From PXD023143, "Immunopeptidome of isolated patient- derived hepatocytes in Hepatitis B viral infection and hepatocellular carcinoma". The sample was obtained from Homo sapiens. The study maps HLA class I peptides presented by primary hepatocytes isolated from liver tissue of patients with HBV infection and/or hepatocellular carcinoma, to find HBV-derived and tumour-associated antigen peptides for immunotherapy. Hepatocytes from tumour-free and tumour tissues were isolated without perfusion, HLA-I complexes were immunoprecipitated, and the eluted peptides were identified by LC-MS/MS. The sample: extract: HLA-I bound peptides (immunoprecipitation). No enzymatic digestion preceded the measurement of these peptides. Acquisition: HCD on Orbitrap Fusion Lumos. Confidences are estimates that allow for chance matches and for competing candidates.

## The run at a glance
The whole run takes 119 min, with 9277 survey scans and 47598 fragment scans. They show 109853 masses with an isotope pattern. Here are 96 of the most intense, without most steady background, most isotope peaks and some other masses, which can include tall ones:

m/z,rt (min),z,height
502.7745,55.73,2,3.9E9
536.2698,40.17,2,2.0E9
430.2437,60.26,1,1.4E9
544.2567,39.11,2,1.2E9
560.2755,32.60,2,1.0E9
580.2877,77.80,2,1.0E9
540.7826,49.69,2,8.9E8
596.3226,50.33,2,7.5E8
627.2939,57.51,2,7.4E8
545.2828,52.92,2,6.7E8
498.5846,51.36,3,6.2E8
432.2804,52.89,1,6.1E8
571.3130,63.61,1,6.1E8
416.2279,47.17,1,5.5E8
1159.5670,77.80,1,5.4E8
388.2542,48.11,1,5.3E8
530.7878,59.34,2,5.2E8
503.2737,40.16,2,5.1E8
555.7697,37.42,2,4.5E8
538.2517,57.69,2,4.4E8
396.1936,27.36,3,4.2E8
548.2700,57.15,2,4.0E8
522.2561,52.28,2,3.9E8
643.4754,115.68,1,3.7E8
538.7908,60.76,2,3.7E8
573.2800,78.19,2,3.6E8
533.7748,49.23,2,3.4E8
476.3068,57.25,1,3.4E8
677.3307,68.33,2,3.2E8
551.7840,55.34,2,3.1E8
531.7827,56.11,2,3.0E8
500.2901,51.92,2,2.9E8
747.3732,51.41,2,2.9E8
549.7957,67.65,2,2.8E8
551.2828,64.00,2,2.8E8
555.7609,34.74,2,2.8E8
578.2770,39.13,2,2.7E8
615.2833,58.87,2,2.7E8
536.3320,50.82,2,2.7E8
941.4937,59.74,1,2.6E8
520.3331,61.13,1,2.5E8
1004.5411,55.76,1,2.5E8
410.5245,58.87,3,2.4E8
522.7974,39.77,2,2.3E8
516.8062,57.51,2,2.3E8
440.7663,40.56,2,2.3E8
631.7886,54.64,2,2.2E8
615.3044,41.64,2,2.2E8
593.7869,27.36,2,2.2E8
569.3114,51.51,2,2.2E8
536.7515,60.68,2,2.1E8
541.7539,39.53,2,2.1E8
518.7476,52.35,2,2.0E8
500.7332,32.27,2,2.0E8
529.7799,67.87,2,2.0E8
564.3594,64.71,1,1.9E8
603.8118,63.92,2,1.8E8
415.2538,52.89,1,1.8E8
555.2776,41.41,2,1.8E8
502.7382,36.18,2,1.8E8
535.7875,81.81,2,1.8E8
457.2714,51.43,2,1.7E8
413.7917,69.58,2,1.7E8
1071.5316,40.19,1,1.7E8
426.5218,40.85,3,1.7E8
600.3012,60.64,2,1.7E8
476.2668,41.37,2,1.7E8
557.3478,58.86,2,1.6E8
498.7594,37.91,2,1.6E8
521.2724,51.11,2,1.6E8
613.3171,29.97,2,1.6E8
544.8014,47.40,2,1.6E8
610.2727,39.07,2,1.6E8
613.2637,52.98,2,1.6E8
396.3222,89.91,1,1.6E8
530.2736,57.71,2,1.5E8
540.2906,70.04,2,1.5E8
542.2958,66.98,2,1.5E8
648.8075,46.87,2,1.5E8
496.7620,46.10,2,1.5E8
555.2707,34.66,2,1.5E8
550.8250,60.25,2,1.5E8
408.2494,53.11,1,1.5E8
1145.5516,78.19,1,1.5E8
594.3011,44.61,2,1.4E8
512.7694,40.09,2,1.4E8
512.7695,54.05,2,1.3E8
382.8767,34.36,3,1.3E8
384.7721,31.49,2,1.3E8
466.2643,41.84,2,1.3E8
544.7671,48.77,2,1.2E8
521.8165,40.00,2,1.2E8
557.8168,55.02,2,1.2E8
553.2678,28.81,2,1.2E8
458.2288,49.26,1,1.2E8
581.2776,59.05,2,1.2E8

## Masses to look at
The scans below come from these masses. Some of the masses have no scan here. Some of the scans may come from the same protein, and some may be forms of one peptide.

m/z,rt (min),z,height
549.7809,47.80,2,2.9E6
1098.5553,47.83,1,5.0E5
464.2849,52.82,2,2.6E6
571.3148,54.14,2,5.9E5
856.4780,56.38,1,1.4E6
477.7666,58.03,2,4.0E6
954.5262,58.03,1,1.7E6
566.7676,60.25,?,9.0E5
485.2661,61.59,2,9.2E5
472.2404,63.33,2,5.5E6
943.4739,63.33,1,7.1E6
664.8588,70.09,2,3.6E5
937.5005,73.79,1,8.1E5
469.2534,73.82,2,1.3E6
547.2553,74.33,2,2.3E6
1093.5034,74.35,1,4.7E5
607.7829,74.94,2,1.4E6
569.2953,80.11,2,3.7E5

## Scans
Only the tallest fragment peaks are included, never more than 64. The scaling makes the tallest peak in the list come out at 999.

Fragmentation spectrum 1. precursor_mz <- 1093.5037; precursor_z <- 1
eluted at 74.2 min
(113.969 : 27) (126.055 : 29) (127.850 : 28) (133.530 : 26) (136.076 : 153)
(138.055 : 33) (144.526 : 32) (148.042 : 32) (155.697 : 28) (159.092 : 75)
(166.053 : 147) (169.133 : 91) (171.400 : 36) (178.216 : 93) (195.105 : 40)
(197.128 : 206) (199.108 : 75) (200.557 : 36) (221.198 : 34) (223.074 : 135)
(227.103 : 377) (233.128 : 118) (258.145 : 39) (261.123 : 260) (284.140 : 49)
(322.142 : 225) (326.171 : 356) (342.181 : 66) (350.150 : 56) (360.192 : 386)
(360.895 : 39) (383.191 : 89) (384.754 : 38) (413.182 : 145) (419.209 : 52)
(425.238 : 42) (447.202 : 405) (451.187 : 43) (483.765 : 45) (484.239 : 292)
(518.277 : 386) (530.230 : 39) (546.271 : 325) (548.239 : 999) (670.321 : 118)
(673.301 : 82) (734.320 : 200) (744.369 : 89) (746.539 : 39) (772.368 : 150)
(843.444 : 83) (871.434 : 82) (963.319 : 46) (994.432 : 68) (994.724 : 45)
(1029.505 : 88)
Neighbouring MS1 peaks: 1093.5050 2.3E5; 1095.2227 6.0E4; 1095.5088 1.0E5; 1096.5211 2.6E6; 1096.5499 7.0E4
Annotated peaks: y1+ 166.053 | y2+ 223.074 | y3+ 322.142 | y4+ 451.187 | y5+ 548.239 | y6+ 734.320 | y8+ 994.432 | b2+ 197.128 | b3+ 360.192 | b4+ 546.271 | b6+ 772.368 | b7+ 871.434 | y1-H2O+ 148.042 | y3-CH4SO+ 258.145 | y5-CH4SO+ 484.239 | y5-H2O+ 530.230 | y6-CH4SO+ 670.321 | a2+ 169.133 | a4+ 518.277 | a6+ 744.369 | a7+ 843.444 | precursor-CH4SO+ 1029.505 | int. PE-CO 199.108 | int. PE 227.103 | int. PY-CO 233.128 | int. PY 261.123 | int. WP 284.140 | int. PEV 326.171 | int. YW 350.150 | int. PEVG 383.191 | int. WPE 413.182 | int. PYW 447.202 | int. PYWPE 673.301 | immonium Y 136.076 | immonium W 159.092
First choice: VPYWPEVGM[Oxidation]
Match confidence: 99%
Source protein: Tyrosine-protein phosphatase non-receptor type 6 (PTPN6, P29350)

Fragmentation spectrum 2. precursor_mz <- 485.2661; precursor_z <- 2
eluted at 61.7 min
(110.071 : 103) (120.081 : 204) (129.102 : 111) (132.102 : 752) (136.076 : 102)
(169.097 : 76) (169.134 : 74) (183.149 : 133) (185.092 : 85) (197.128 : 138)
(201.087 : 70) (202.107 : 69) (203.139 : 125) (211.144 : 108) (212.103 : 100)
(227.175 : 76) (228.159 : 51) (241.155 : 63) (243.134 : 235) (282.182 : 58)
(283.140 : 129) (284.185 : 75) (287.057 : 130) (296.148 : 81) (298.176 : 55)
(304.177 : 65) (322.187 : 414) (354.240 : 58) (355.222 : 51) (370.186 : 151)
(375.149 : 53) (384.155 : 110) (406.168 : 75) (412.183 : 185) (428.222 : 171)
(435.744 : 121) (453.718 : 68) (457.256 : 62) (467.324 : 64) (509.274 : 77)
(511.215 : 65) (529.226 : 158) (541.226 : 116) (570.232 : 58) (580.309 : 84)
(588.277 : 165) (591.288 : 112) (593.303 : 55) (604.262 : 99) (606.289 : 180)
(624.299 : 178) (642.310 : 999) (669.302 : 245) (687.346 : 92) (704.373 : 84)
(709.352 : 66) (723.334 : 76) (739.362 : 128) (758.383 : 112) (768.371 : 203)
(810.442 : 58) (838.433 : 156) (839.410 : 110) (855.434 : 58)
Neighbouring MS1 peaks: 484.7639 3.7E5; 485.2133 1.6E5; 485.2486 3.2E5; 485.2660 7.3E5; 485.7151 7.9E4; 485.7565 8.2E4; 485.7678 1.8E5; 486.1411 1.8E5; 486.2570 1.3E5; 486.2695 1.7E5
Annotated peaks: y1+ 132.102 | b2+ 211.144 | b3+ 282.182 | b7+ 642.310 | b8+ 739.362 | b9+ 838.433 | b6-H2O+ 509.274 | b7-H2O+ 624.299 | a2+ 183.149 | a9+ 810.442 | int. PATGSD 529.226
First choice: LPATGSDPVL
Match confidence: 99%
Source protein: Properdin (CFP, P27918)

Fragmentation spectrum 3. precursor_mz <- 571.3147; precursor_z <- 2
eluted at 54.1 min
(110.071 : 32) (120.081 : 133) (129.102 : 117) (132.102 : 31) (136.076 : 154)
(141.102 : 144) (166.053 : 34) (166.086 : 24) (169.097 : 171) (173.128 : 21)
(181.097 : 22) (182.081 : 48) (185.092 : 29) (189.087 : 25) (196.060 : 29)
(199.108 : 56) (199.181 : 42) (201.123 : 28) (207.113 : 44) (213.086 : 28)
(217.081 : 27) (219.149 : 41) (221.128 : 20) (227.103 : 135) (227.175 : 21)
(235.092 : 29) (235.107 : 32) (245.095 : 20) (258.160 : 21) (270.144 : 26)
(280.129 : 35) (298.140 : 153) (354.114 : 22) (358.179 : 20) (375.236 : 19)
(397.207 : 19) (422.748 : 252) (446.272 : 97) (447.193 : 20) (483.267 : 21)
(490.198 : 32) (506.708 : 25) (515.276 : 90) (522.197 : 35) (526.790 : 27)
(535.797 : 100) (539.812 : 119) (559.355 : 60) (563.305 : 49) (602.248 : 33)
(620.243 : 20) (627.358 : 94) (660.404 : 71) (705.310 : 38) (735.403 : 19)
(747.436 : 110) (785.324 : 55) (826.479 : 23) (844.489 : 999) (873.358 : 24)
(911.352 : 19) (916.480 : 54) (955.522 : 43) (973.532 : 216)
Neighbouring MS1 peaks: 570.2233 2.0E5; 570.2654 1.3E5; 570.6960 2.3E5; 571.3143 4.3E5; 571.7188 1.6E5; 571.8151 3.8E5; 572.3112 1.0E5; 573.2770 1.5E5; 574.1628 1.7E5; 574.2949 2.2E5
Annotated peaks: y1+ 132.102 | y3+ 375.236 | y4+ 446.272 | y5+ 559.355 | y6+ 660.404 | y7+ 747.436 | y8+ 844.489 | y8++ 422.748 | y9+ 973.532 | y10++ 535.797 | b2+ 169.097 | b3+ 298.140 | y2-H2O+ 201.123 | y8-H2O+ 826.479 | y9-H2O+ 955.522 | y10-H2O++ 526.790 | b3-H2O+ 280.129 | a2+ 141.102 | a3+ 270.144 | int. PS 185.092 | int. ST 189.087 | int. PE-CO 199.108 | int. PE 227.103
First choice: APEPSTIARSL
Match confidence: 99%
Source protein: La-related protein 1 (LARP1, Q6PKG0)

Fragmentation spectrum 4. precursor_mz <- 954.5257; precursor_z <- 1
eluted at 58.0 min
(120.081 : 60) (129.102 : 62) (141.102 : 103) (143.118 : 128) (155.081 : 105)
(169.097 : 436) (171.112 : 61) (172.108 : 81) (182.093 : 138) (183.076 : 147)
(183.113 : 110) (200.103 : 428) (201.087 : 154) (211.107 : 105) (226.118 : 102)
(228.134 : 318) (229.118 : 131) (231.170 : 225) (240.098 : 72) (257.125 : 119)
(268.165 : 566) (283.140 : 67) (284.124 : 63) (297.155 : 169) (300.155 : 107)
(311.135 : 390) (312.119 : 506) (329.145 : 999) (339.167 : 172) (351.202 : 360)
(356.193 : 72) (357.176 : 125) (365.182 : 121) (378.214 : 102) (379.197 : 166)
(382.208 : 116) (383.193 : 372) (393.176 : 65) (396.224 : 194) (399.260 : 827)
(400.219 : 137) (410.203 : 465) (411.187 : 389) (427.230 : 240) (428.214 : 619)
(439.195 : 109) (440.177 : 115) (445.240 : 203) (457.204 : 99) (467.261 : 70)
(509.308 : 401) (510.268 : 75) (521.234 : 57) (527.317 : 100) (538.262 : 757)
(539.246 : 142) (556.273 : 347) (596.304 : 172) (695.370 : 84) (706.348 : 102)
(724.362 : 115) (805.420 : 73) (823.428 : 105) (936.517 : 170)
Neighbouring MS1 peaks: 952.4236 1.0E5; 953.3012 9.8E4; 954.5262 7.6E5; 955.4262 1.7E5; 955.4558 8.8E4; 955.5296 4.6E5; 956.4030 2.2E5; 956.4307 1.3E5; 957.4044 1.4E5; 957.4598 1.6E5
Annotated peaks: y2+ 231.170 | y4+ 399.260 | y5+ 527.317 | b2+ 200.103 | b3+ 329.145 | b4+ 428.214 | b5+ 556.273 | b7+ 724.362 | b8+ 823.428 | b4-H2O+ 410.203 | b4-NH3+ 411.187 | b5-H2O+ 538.262 | b5-NH3+ 539.246 | b7-H2O+ 706.348 | b8-H2O+ 805.420 | a2+ 172.108 | a4+ 400.219 | precursor-H2O+ 936.517 | int. PA-CO 141.102 | int. AV-CO 143.118 | int. PA 169.097 | int. AV 171.112 | int. AE-H2O 183.076 | int. AE 201.087 | int. EV-H2O 211.107 | int. QP 226.118 | int. VQ 228.134 | int. EV 229.118 | int. PAV 268.165 | int. QPA 297.155 | int. AEV 300.155 | int. EVQ-H2O 339.167 | int. EVQ 357.176 | int. VQPA 396.224
First choice: QAEVQPAVL
Match confidence: 99%
Source protein: StAR-related lipid transfer protein 8 (STARD8, Q92502)

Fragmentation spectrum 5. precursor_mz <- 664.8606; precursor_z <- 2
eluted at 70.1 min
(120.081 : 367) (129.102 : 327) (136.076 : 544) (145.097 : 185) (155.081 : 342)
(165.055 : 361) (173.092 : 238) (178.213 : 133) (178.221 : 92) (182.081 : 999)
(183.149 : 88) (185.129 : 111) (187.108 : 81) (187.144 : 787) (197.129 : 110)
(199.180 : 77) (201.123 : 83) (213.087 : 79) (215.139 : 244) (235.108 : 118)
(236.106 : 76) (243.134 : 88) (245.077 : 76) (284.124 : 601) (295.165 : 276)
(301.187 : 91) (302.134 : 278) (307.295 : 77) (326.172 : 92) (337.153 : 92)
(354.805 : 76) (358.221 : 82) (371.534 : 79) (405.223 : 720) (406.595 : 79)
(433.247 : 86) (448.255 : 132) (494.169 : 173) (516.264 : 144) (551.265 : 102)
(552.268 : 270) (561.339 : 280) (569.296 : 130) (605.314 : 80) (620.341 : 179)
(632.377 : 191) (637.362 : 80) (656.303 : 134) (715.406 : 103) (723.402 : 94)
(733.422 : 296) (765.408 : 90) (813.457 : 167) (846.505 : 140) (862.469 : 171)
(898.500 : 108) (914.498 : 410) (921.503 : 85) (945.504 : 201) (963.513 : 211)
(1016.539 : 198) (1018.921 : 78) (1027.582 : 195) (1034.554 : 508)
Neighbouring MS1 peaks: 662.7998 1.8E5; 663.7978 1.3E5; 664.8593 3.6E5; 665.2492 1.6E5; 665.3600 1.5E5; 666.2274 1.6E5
Annotated peaks: y1+ 182.081 | y2+ 295.165 | y7+ 813.457 | y8+ 914.498 | y9+ 1027.582 | b2+ 173.092 | b3+ 302.134 | b5+ 516.264 | b7+ 715.406 | b8+ 862.469 | b9+ 963.513 | b10+ 1034.554 | y11-H2O++ 620.341 | b2-H2O+ 155.081 | b3-H2O+ 284.124 | b6-H2O+ 569.296 | b9-H2O+ 945.504 | b10-H2O+ 1016.539 | a2+ 145.097 | int. AL 185.129 | int. IT-CO 187.144 | int. IT-H2O 197.129 | int. IT 215.139 | int. EI 243.134 | int. TAK 301.187 | int. FTAL 433.247 | int. TAKF 448.255 | immonium F 120.081 | immonium Y 136.076
First choice: ATEITAKFTALY
Match confidence: 99%
Source protein: Rho GTPase-activating protein 5 (ARHGAP5, Q13017)

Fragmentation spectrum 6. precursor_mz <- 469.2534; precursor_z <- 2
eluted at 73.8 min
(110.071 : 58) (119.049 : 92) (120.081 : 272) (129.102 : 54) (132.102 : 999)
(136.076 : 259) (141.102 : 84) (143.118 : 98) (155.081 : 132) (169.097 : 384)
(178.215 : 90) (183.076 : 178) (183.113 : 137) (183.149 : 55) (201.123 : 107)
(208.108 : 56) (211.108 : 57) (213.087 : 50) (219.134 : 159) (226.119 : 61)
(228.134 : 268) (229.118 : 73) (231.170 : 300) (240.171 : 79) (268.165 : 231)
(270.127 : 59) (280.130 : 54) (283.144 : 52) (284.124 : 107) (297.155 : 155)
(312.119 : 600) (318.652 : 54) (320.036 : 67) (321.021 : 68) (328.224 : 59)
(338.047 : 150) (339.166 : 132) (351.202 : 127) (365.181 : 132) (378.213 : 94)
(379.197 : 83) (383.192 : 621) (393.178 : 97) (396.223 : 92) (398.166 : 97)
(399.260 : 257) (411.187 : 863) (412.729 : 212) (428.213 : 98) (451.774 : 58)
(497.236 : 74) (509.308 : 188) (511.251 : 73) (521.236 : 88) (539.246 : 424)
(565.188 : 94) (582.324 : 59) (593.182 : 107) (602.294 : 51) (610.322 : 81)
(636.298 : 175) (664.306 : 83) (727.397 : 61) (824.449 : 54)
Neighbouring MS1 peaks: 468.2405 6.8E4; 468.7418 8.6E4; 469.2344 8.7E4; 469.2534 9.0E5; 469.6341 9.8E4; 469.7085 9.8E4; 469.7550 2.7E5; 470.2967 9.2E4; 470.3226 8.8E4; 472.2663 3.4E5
Relative to scan 4, this peptide measures about 17.03 Da lighter. Recurring here: scan 4's y2+ and y4+. Moved by the same mass: scan 4's b2+ to 183.076, b3+ to 312.119, b4+ to 411.187, b5+ to 539.246.
Annotated peaks: y1+ 132.102 | y2+ 231.170 | y4+ 399.260 | b2+ 183.076 | b3+ 312.119 | b4+ 411.187 | b5+ 539.246 | b6+ 636.298 | b4-H2O+ 393.178 | b5-H2O+ 521.236 | a2+ 155.081 | a3+ 284.124 | a4+ 383.192 | a5+ 511.251 | int. PA-CO 141.102 | int. PA 169.097 | int. EV-CO 201.123 | int. EV-H2O 211.108 | int. QP 226.119 | int. VQ 228.134 | int. EV 229.118 | int. PAV 268.165 | int. QPA 297.155 | int. VQPA 396.223 | int. AEVQ 428.213
First choice: [Gln->pyro-Glu]-QAEVQPAVL
Match confidence: 99%
Source protein: StAR-related lipid transfer protein 8 (STARD8, Q92502)

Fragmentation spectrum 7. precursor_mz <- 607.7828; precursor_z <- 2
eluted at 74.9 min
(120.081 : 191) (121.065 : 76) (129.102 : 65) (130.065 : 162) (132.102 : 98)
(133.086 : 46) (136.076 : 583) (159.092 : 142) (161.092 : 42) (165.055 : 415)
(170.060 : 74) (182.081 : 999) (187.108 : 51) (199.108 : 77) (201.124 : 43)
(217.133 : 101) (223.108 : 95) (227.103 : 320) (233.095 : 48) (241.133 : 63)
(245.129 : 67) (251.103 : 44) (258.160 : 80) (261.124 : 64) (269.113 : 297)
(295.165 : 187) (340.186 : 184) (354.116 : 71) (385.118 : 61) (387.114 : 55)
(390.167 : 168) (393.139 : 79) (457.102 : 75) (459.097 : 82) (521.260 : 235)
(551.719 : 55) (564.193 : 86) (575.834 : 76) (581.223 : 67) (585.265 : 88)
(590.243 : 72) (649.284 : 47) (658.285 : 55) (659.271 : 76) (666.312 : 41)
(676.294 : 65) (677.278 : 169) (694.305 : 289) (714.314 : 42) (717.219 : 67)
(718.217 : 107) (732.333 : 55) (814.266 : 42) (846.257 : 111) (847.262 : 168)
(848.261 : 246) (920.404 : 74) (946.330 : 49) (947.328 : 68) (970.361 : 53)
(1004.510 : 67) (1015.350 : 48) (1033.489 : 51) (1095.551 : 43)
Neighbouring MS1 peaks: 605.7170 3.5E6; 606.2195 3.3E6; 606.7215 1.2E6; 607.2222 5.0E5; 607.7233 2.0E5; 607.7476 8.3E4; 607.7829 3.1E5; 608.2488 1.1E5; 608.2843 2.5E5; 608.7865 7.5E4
Annotated peaks: y1+ 182.081 | y2+ 295.165 | y4+ 521.260 | b5+ 581.223 | b6+ 694.305 | b8+ 920.404 | b9+ 1033.489 | b5-NH3+ 564.193 | b6-H2O+ 676.294 | b6-NH3+ 677.278 | a2+ 161.092 | a6+ 666.312 | int. LPE 340.186 | int. YDN 393.139 | immonium Y 136.076
First choice: STYDNLPELY
Match confidence: 90%
Source protein: StAR-related lipid transfer protein 8 (STARD8, Q92502)

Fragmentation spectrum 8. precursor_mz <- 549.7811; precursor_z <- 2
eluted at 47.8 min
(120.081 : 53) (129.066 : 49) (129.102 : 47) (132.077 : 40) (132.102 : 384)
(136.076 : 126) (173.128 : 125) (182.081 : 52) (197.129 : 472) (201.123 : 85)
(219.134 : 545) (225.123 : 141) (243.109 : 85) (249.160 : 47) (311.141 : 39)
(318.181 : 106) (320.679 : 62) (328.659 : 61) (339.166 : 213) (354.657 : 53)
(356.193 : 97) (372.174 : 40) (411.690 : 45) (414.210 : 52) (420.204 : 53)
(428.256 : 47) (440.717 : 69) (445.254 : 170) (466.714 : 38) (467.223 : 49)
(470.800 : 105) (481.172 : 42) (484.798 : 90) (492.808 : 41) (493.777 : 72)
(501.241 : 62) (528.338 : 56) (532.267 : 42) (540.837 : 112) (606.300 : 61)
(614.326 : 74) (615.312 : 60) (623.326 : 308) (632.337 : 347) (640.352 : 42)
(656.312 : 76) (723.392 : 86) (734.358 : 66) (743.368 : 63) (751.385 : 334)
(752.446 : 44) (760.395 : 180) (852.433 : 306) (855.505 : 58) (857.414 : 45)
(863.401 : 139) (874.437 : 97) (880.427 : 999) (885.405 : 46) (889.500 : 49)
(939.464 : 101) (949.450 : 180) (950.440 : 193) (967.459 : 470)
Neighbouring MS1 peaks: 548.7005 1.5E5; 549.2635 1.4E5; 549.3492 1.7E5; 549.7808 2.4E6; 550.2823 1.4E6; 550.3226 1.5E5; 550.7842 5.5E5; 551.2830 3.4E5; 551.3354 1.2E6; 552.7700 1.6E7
Annotated peaks: y1+ 132.102 | y2+ 219.134 | y5+ 632.337 | y6+ 760.395 | y7+ 874.437 | b2+ 225.123 | b3+ 339.166 | b4+ 467.223 | b5+ 623.326 | b6+ 751.385 | b7+ 880.427 | b7++ 440.717 | b8+ 967.459 | y2-H2O+ 201.123 | y5-H2O+ 614.326 | y5-NH3+ 615.312 | y6-NH3+ 743.368 | y7-NH3+ 857.414 | b5-NH3+ 606.300 | b6-NH3+ 734.358 | b7-NH3+ 863.401 | b8-H2O+ 949.450 | b8-NH3+ 950.440 | a2+ 197.129 | a6+ 723.392 | a7+ 852.433 | a8+ 939.464 | int. NQ 243.109 | int. INQ 356.193 | int. RQE 414.210 | int. RQES 501.241
First choice: [Gln->pyro-Glu]-QINQRQESL
Match confidence: 99%
Source protein: Tyrosine-protein phosphatase non-receptor type 6 (PTPN6, P29350)

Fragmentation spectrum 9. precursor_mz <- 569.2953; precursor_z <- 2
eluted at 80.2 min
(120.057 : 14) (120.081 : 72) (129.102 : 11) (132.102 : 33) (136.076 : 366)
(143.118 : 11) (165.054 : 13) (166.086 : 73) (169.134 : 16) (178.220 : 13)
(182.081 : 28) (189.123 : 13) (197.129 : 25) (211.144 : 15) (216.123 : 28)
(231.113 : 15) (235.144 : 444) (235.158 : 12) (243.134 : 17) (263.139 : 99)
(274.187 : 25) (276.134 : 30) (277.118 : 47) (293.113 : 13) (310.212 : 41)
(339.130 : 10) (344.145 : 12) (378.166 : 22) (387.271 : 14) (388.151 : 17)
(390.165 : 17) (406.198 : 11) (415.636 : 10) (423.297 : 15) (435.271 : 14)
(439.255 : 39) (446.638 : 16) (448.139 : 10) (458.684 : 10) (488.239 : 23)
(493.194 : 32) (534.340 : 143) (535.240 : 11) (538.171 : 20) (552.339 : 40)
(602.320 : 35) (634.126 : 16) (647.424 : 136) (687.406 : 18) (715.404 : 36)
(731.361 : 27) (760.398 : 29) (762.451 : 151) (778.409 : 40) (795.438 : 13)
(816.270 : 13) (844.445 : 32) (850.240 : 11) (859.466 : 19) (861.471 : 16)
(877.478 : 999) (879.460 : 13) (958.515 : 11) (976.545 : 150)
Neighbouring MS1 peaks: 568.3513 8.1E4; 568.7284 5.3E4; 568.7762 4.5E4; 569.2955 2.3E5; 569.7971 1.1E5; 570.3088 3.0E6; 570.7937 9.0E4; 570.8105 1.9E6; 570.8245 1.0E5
Annotated peaks: y1+ 166.086 | b2+ 211.144 | b3+ 310.212 | b4+ 423.297 | b5+ 552.339 | b6+ 715.404 | b7+ 844.445 | y2-H2O+ 276.134 | y2-NH3+ 277.118 | a6+ 687.406 | immonium F 120.081 | immonium Y 136.076
First choice: IPVIEYEQF
Match confidence: 98%
Source protein: GDP-fucose protein O-fucosyltransferase 2 (POFUT2, Q9Y2G5)

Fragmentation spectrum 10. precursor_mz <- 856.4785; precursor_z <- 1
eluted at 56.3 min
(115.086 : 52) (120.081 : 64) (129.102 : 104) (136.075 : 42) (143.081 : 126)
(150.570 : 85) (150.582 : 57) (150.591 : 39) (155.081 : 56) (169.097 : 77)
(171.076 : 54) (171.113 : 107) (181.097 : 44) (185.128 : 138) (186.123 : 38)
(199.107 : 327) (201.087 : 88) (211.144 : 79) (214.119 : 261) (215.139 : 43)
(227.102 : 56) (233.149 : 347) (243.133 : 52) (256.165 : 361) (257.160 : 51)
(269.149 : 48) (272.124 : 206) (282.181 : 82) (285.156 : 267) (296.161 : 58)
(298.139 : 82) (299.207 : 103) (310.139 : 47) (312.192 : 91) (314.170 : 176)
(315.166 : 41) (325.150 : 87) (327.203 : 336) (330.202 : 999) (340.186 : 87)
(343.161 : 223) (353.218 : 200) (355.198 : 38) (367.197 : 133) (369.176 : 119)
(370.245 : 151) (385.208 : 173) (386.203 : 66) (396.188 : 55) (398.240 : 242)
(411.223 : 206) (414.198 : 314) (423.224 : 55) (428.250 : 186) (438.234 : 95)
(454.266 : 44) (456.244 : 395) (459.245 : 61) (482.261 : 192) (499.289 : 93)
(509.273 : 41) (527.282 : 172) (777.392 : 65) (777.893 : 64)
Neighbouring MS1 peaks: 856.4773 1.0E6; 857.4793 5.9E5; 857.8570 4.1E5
Annotated peaks: y2+ 233.149 | y3+ 330.202 | y4+ 459.245 | b2+ 185.128 | b3+ 256.165 | b4+ 327.203 | b5+ 398.240 | b6+ 527.282 | y2-H2O+ 215.139 | y3-H2O+ 312.192 | b6-H2O+ 509.273 | a4+ 299.207 | a5+ 370.245 | a6+ 499.289 | int. AAA 214.119 | int. AAE 272.124 | int. AAAA 285.156 | int. AEP 298.139 | int. AAAE 343.161 | int. AAEP 369.176
First choice: LAAAAEPTL
Match confidence: 99%
Source protein: SH3 and multiple ankyrin repeat domains protein 3 (SHANK3, Q9BYB0)

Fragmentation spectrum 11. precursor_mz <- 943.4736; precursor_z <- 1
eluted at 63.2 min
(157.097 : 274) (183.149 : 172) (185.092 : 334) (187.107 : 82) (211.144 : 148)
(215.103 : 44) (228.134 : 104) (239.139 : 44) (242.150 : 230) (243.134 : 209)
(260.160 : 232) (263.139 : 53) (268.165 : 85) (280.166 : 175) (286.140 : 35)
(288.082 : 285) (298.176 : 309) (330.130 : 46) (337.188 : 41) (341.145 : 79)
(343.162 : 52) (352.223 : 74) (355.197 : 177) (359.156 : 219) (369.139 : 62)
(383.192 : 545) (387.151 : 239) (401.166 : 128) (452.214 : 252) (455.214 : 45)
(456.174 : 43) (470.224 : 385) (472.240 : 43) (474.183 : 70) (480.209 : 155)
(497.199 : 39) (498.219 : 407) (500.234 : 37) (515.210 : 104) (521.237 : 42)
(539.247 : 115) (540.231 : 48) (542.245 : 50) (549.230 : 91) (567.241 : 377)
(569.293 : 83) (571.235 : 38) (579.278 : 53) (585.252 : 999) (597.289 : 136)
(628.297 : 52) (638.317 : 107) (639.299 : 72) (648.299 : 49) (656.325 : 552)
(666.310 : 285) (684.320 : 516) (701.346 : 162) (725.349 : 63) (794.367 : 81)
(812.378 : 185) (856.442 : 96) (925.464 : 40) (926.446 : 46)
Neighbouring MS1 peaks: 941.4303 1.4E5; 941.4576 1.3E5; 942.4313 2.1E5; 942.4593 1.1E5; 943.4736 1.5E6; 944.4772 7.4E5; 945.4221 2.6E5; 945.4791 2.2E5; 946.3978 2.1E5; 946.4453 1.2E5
Annotated peaks: y2+ 260.160 | y8+ 856.442 | b2+ 185.092 | b3+ 298.176 | b4+ 355.197 | b5+ 470.224 | b6+ 585.252 | b7+ 684.320 | b8+ 812.378 | y2-H2O+ 242.150 | y6-H2O+ 628.297 | b4-H2O+ 337.188 | b5-H2O+ 452.214 | b6-H2O+ 567.241 | b7-H2O+ 666.310 | b8-H2O+ 794.367 | a2+ 157.097 | a7+ 656.325 | precursor-H2O+ 925.464 | precursor-NH3+ 926.446 | int. PI-CO 183.149 | int. DV-CO 187.107 | int. PI 211.144 | int. DV 215.103 | int. VQ 228.134 | int. PIG 268.165 | int. IGD 286.140 | int. GDD 288.082 | int. DDV 330.130 | int. DVQ 343.162 | int. PIGD 383.192 | int. GDDV 387.151 | int. IGDD 401.166 | int. PIGDD 498.219 | int. PIGDDV 597.289
First choice: SPIGDDVQL
Match confidence: 99%
Source protein: Rho GTPase-activating protein 5 (ARHGAP5, Q13017)

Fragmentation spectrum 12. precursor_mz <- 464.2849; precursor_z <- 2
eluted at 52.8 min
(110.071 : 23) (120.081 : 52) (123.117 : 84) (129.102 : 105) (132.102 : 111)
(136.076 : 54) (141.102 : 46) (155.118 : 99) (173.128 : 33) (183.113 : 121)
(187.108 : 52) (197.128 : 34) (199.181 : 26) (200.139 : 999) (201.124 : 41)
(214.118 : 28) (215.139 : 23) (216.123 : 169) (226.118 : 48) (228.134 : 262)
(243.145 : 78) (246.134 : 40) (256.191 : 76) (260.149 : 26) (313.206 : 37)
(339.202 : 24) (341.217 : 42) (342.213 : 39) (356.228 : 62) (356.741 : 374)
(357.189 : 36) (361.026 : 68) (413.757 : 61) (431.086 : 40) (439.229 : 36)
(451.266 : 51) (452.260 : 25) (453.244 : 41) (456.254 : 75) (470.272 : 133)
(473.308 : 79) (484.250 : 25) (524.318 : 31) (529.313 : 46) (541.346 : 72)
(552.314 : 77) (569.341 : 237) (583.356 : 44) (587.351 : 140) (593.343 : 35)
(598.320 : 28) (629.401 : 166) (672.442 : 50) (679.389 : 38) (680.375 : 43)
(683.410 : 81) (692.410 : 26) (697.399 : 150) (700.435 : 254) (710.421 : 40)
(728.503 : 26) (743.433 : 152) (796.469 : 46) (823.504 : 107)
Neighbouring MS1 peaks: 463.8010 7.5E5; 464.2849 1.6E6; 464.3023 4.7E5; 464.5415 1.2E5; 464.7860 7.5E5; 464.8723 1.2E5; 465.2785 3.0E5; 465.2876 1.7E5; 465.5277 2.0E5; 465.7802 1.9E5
Annotated peaks: y1+ 132.102 | y4+ 473.308 | y5+ 587.351 | y6+ 700.435 | b2+ 228.134 | b3+ 341.217 | b5+ 583.356 | b6+ 697.399 | b7+ 796.469 | y6-NH3+ 683.410 | b6-H2O+ 679.389 | b6-NH3+ 680.375 | a2+ 200.139 | int. NV 214.118 | int. NK 243.145 | int. KNV 342.213 | int. INK 356.228 | int. NKN 357.189 | int. NKNV 456.254 | int. INKN 470.272
First choice: NIINKNVL
Match confidence: 99%
Source protein: EARP and GARP complex-interacting protein 1 (EIPR1, Q53HC9)

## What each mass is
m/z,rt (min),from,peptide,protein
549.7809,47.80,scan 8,[Gln->pyro-Glu]-QINQRQESL,PTPN6
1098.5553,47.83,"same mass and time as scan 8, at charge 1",[Gln->pyro-Glu]-QINQRQESL,PTPN6
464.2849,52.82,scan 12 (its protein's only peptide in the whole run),NIINKNVL,EIPR1 (rests on one peptide)
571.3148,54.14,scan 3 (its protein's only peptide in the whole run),APEPSTIARSL,LARP1 (rests on one peptide)
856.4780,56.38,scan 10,LAAAAEPTL,SHANK3
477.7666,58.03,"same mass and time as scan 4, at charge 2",QAEVQPAVL,STARD8
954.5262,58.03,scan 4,QAEVQPAVL,STARD8
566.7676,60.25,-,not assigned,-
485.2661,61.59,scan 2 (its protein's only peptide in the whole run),LPATGSDPVL,CFP (rests on one peptide)
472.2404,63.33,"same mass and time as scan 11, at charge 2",SPIGDDVQL,ARHGAP5
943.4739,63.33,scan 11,SPIGDDVQL,ARHGAP5
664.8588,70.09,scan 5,ATEITAKFTALY,ARHGAP5
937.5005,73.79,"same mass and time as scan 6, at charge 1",[Gln->pyro-Glu]-QAEVQPAVL,STARD8
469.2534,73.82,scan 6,[Gln->pyro-Glu]-QAEVQPAVL,STARD8
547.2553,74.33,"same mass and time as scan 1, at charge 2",VPYWPEVGM[Oxidation],PTPN6
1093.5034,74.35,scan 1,VPYWPEVGM[Oxidation],PTPN6
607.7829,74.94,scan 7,STYDNLPELY,STARD8
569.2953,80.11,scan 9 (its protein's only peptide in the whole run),IPVIEYEQF,POFUT2 (rests on one peptide)

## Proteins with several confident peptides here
- Scans 1 and 8: 2 peptides of Tyrosine-protein phosphatase non-receptor type 6 (PTPN6, P29350). These scans cover residues 362-370 and 435-443 of its 595 residues.
- Scans 4, 6 and 7: 2 peptides of StAR-related lipid transfer protein 8 (STARD8, Q92502). These scans cover residues 273-282 and 377-385 of its 1023 residues.
- Scans 5 and 11: 2 peptides of Rho GTPase-activating protein 5 (ARHGAP5, Q13017). These scans cover residues 908-919 and 992-1000 of its 1502 residues.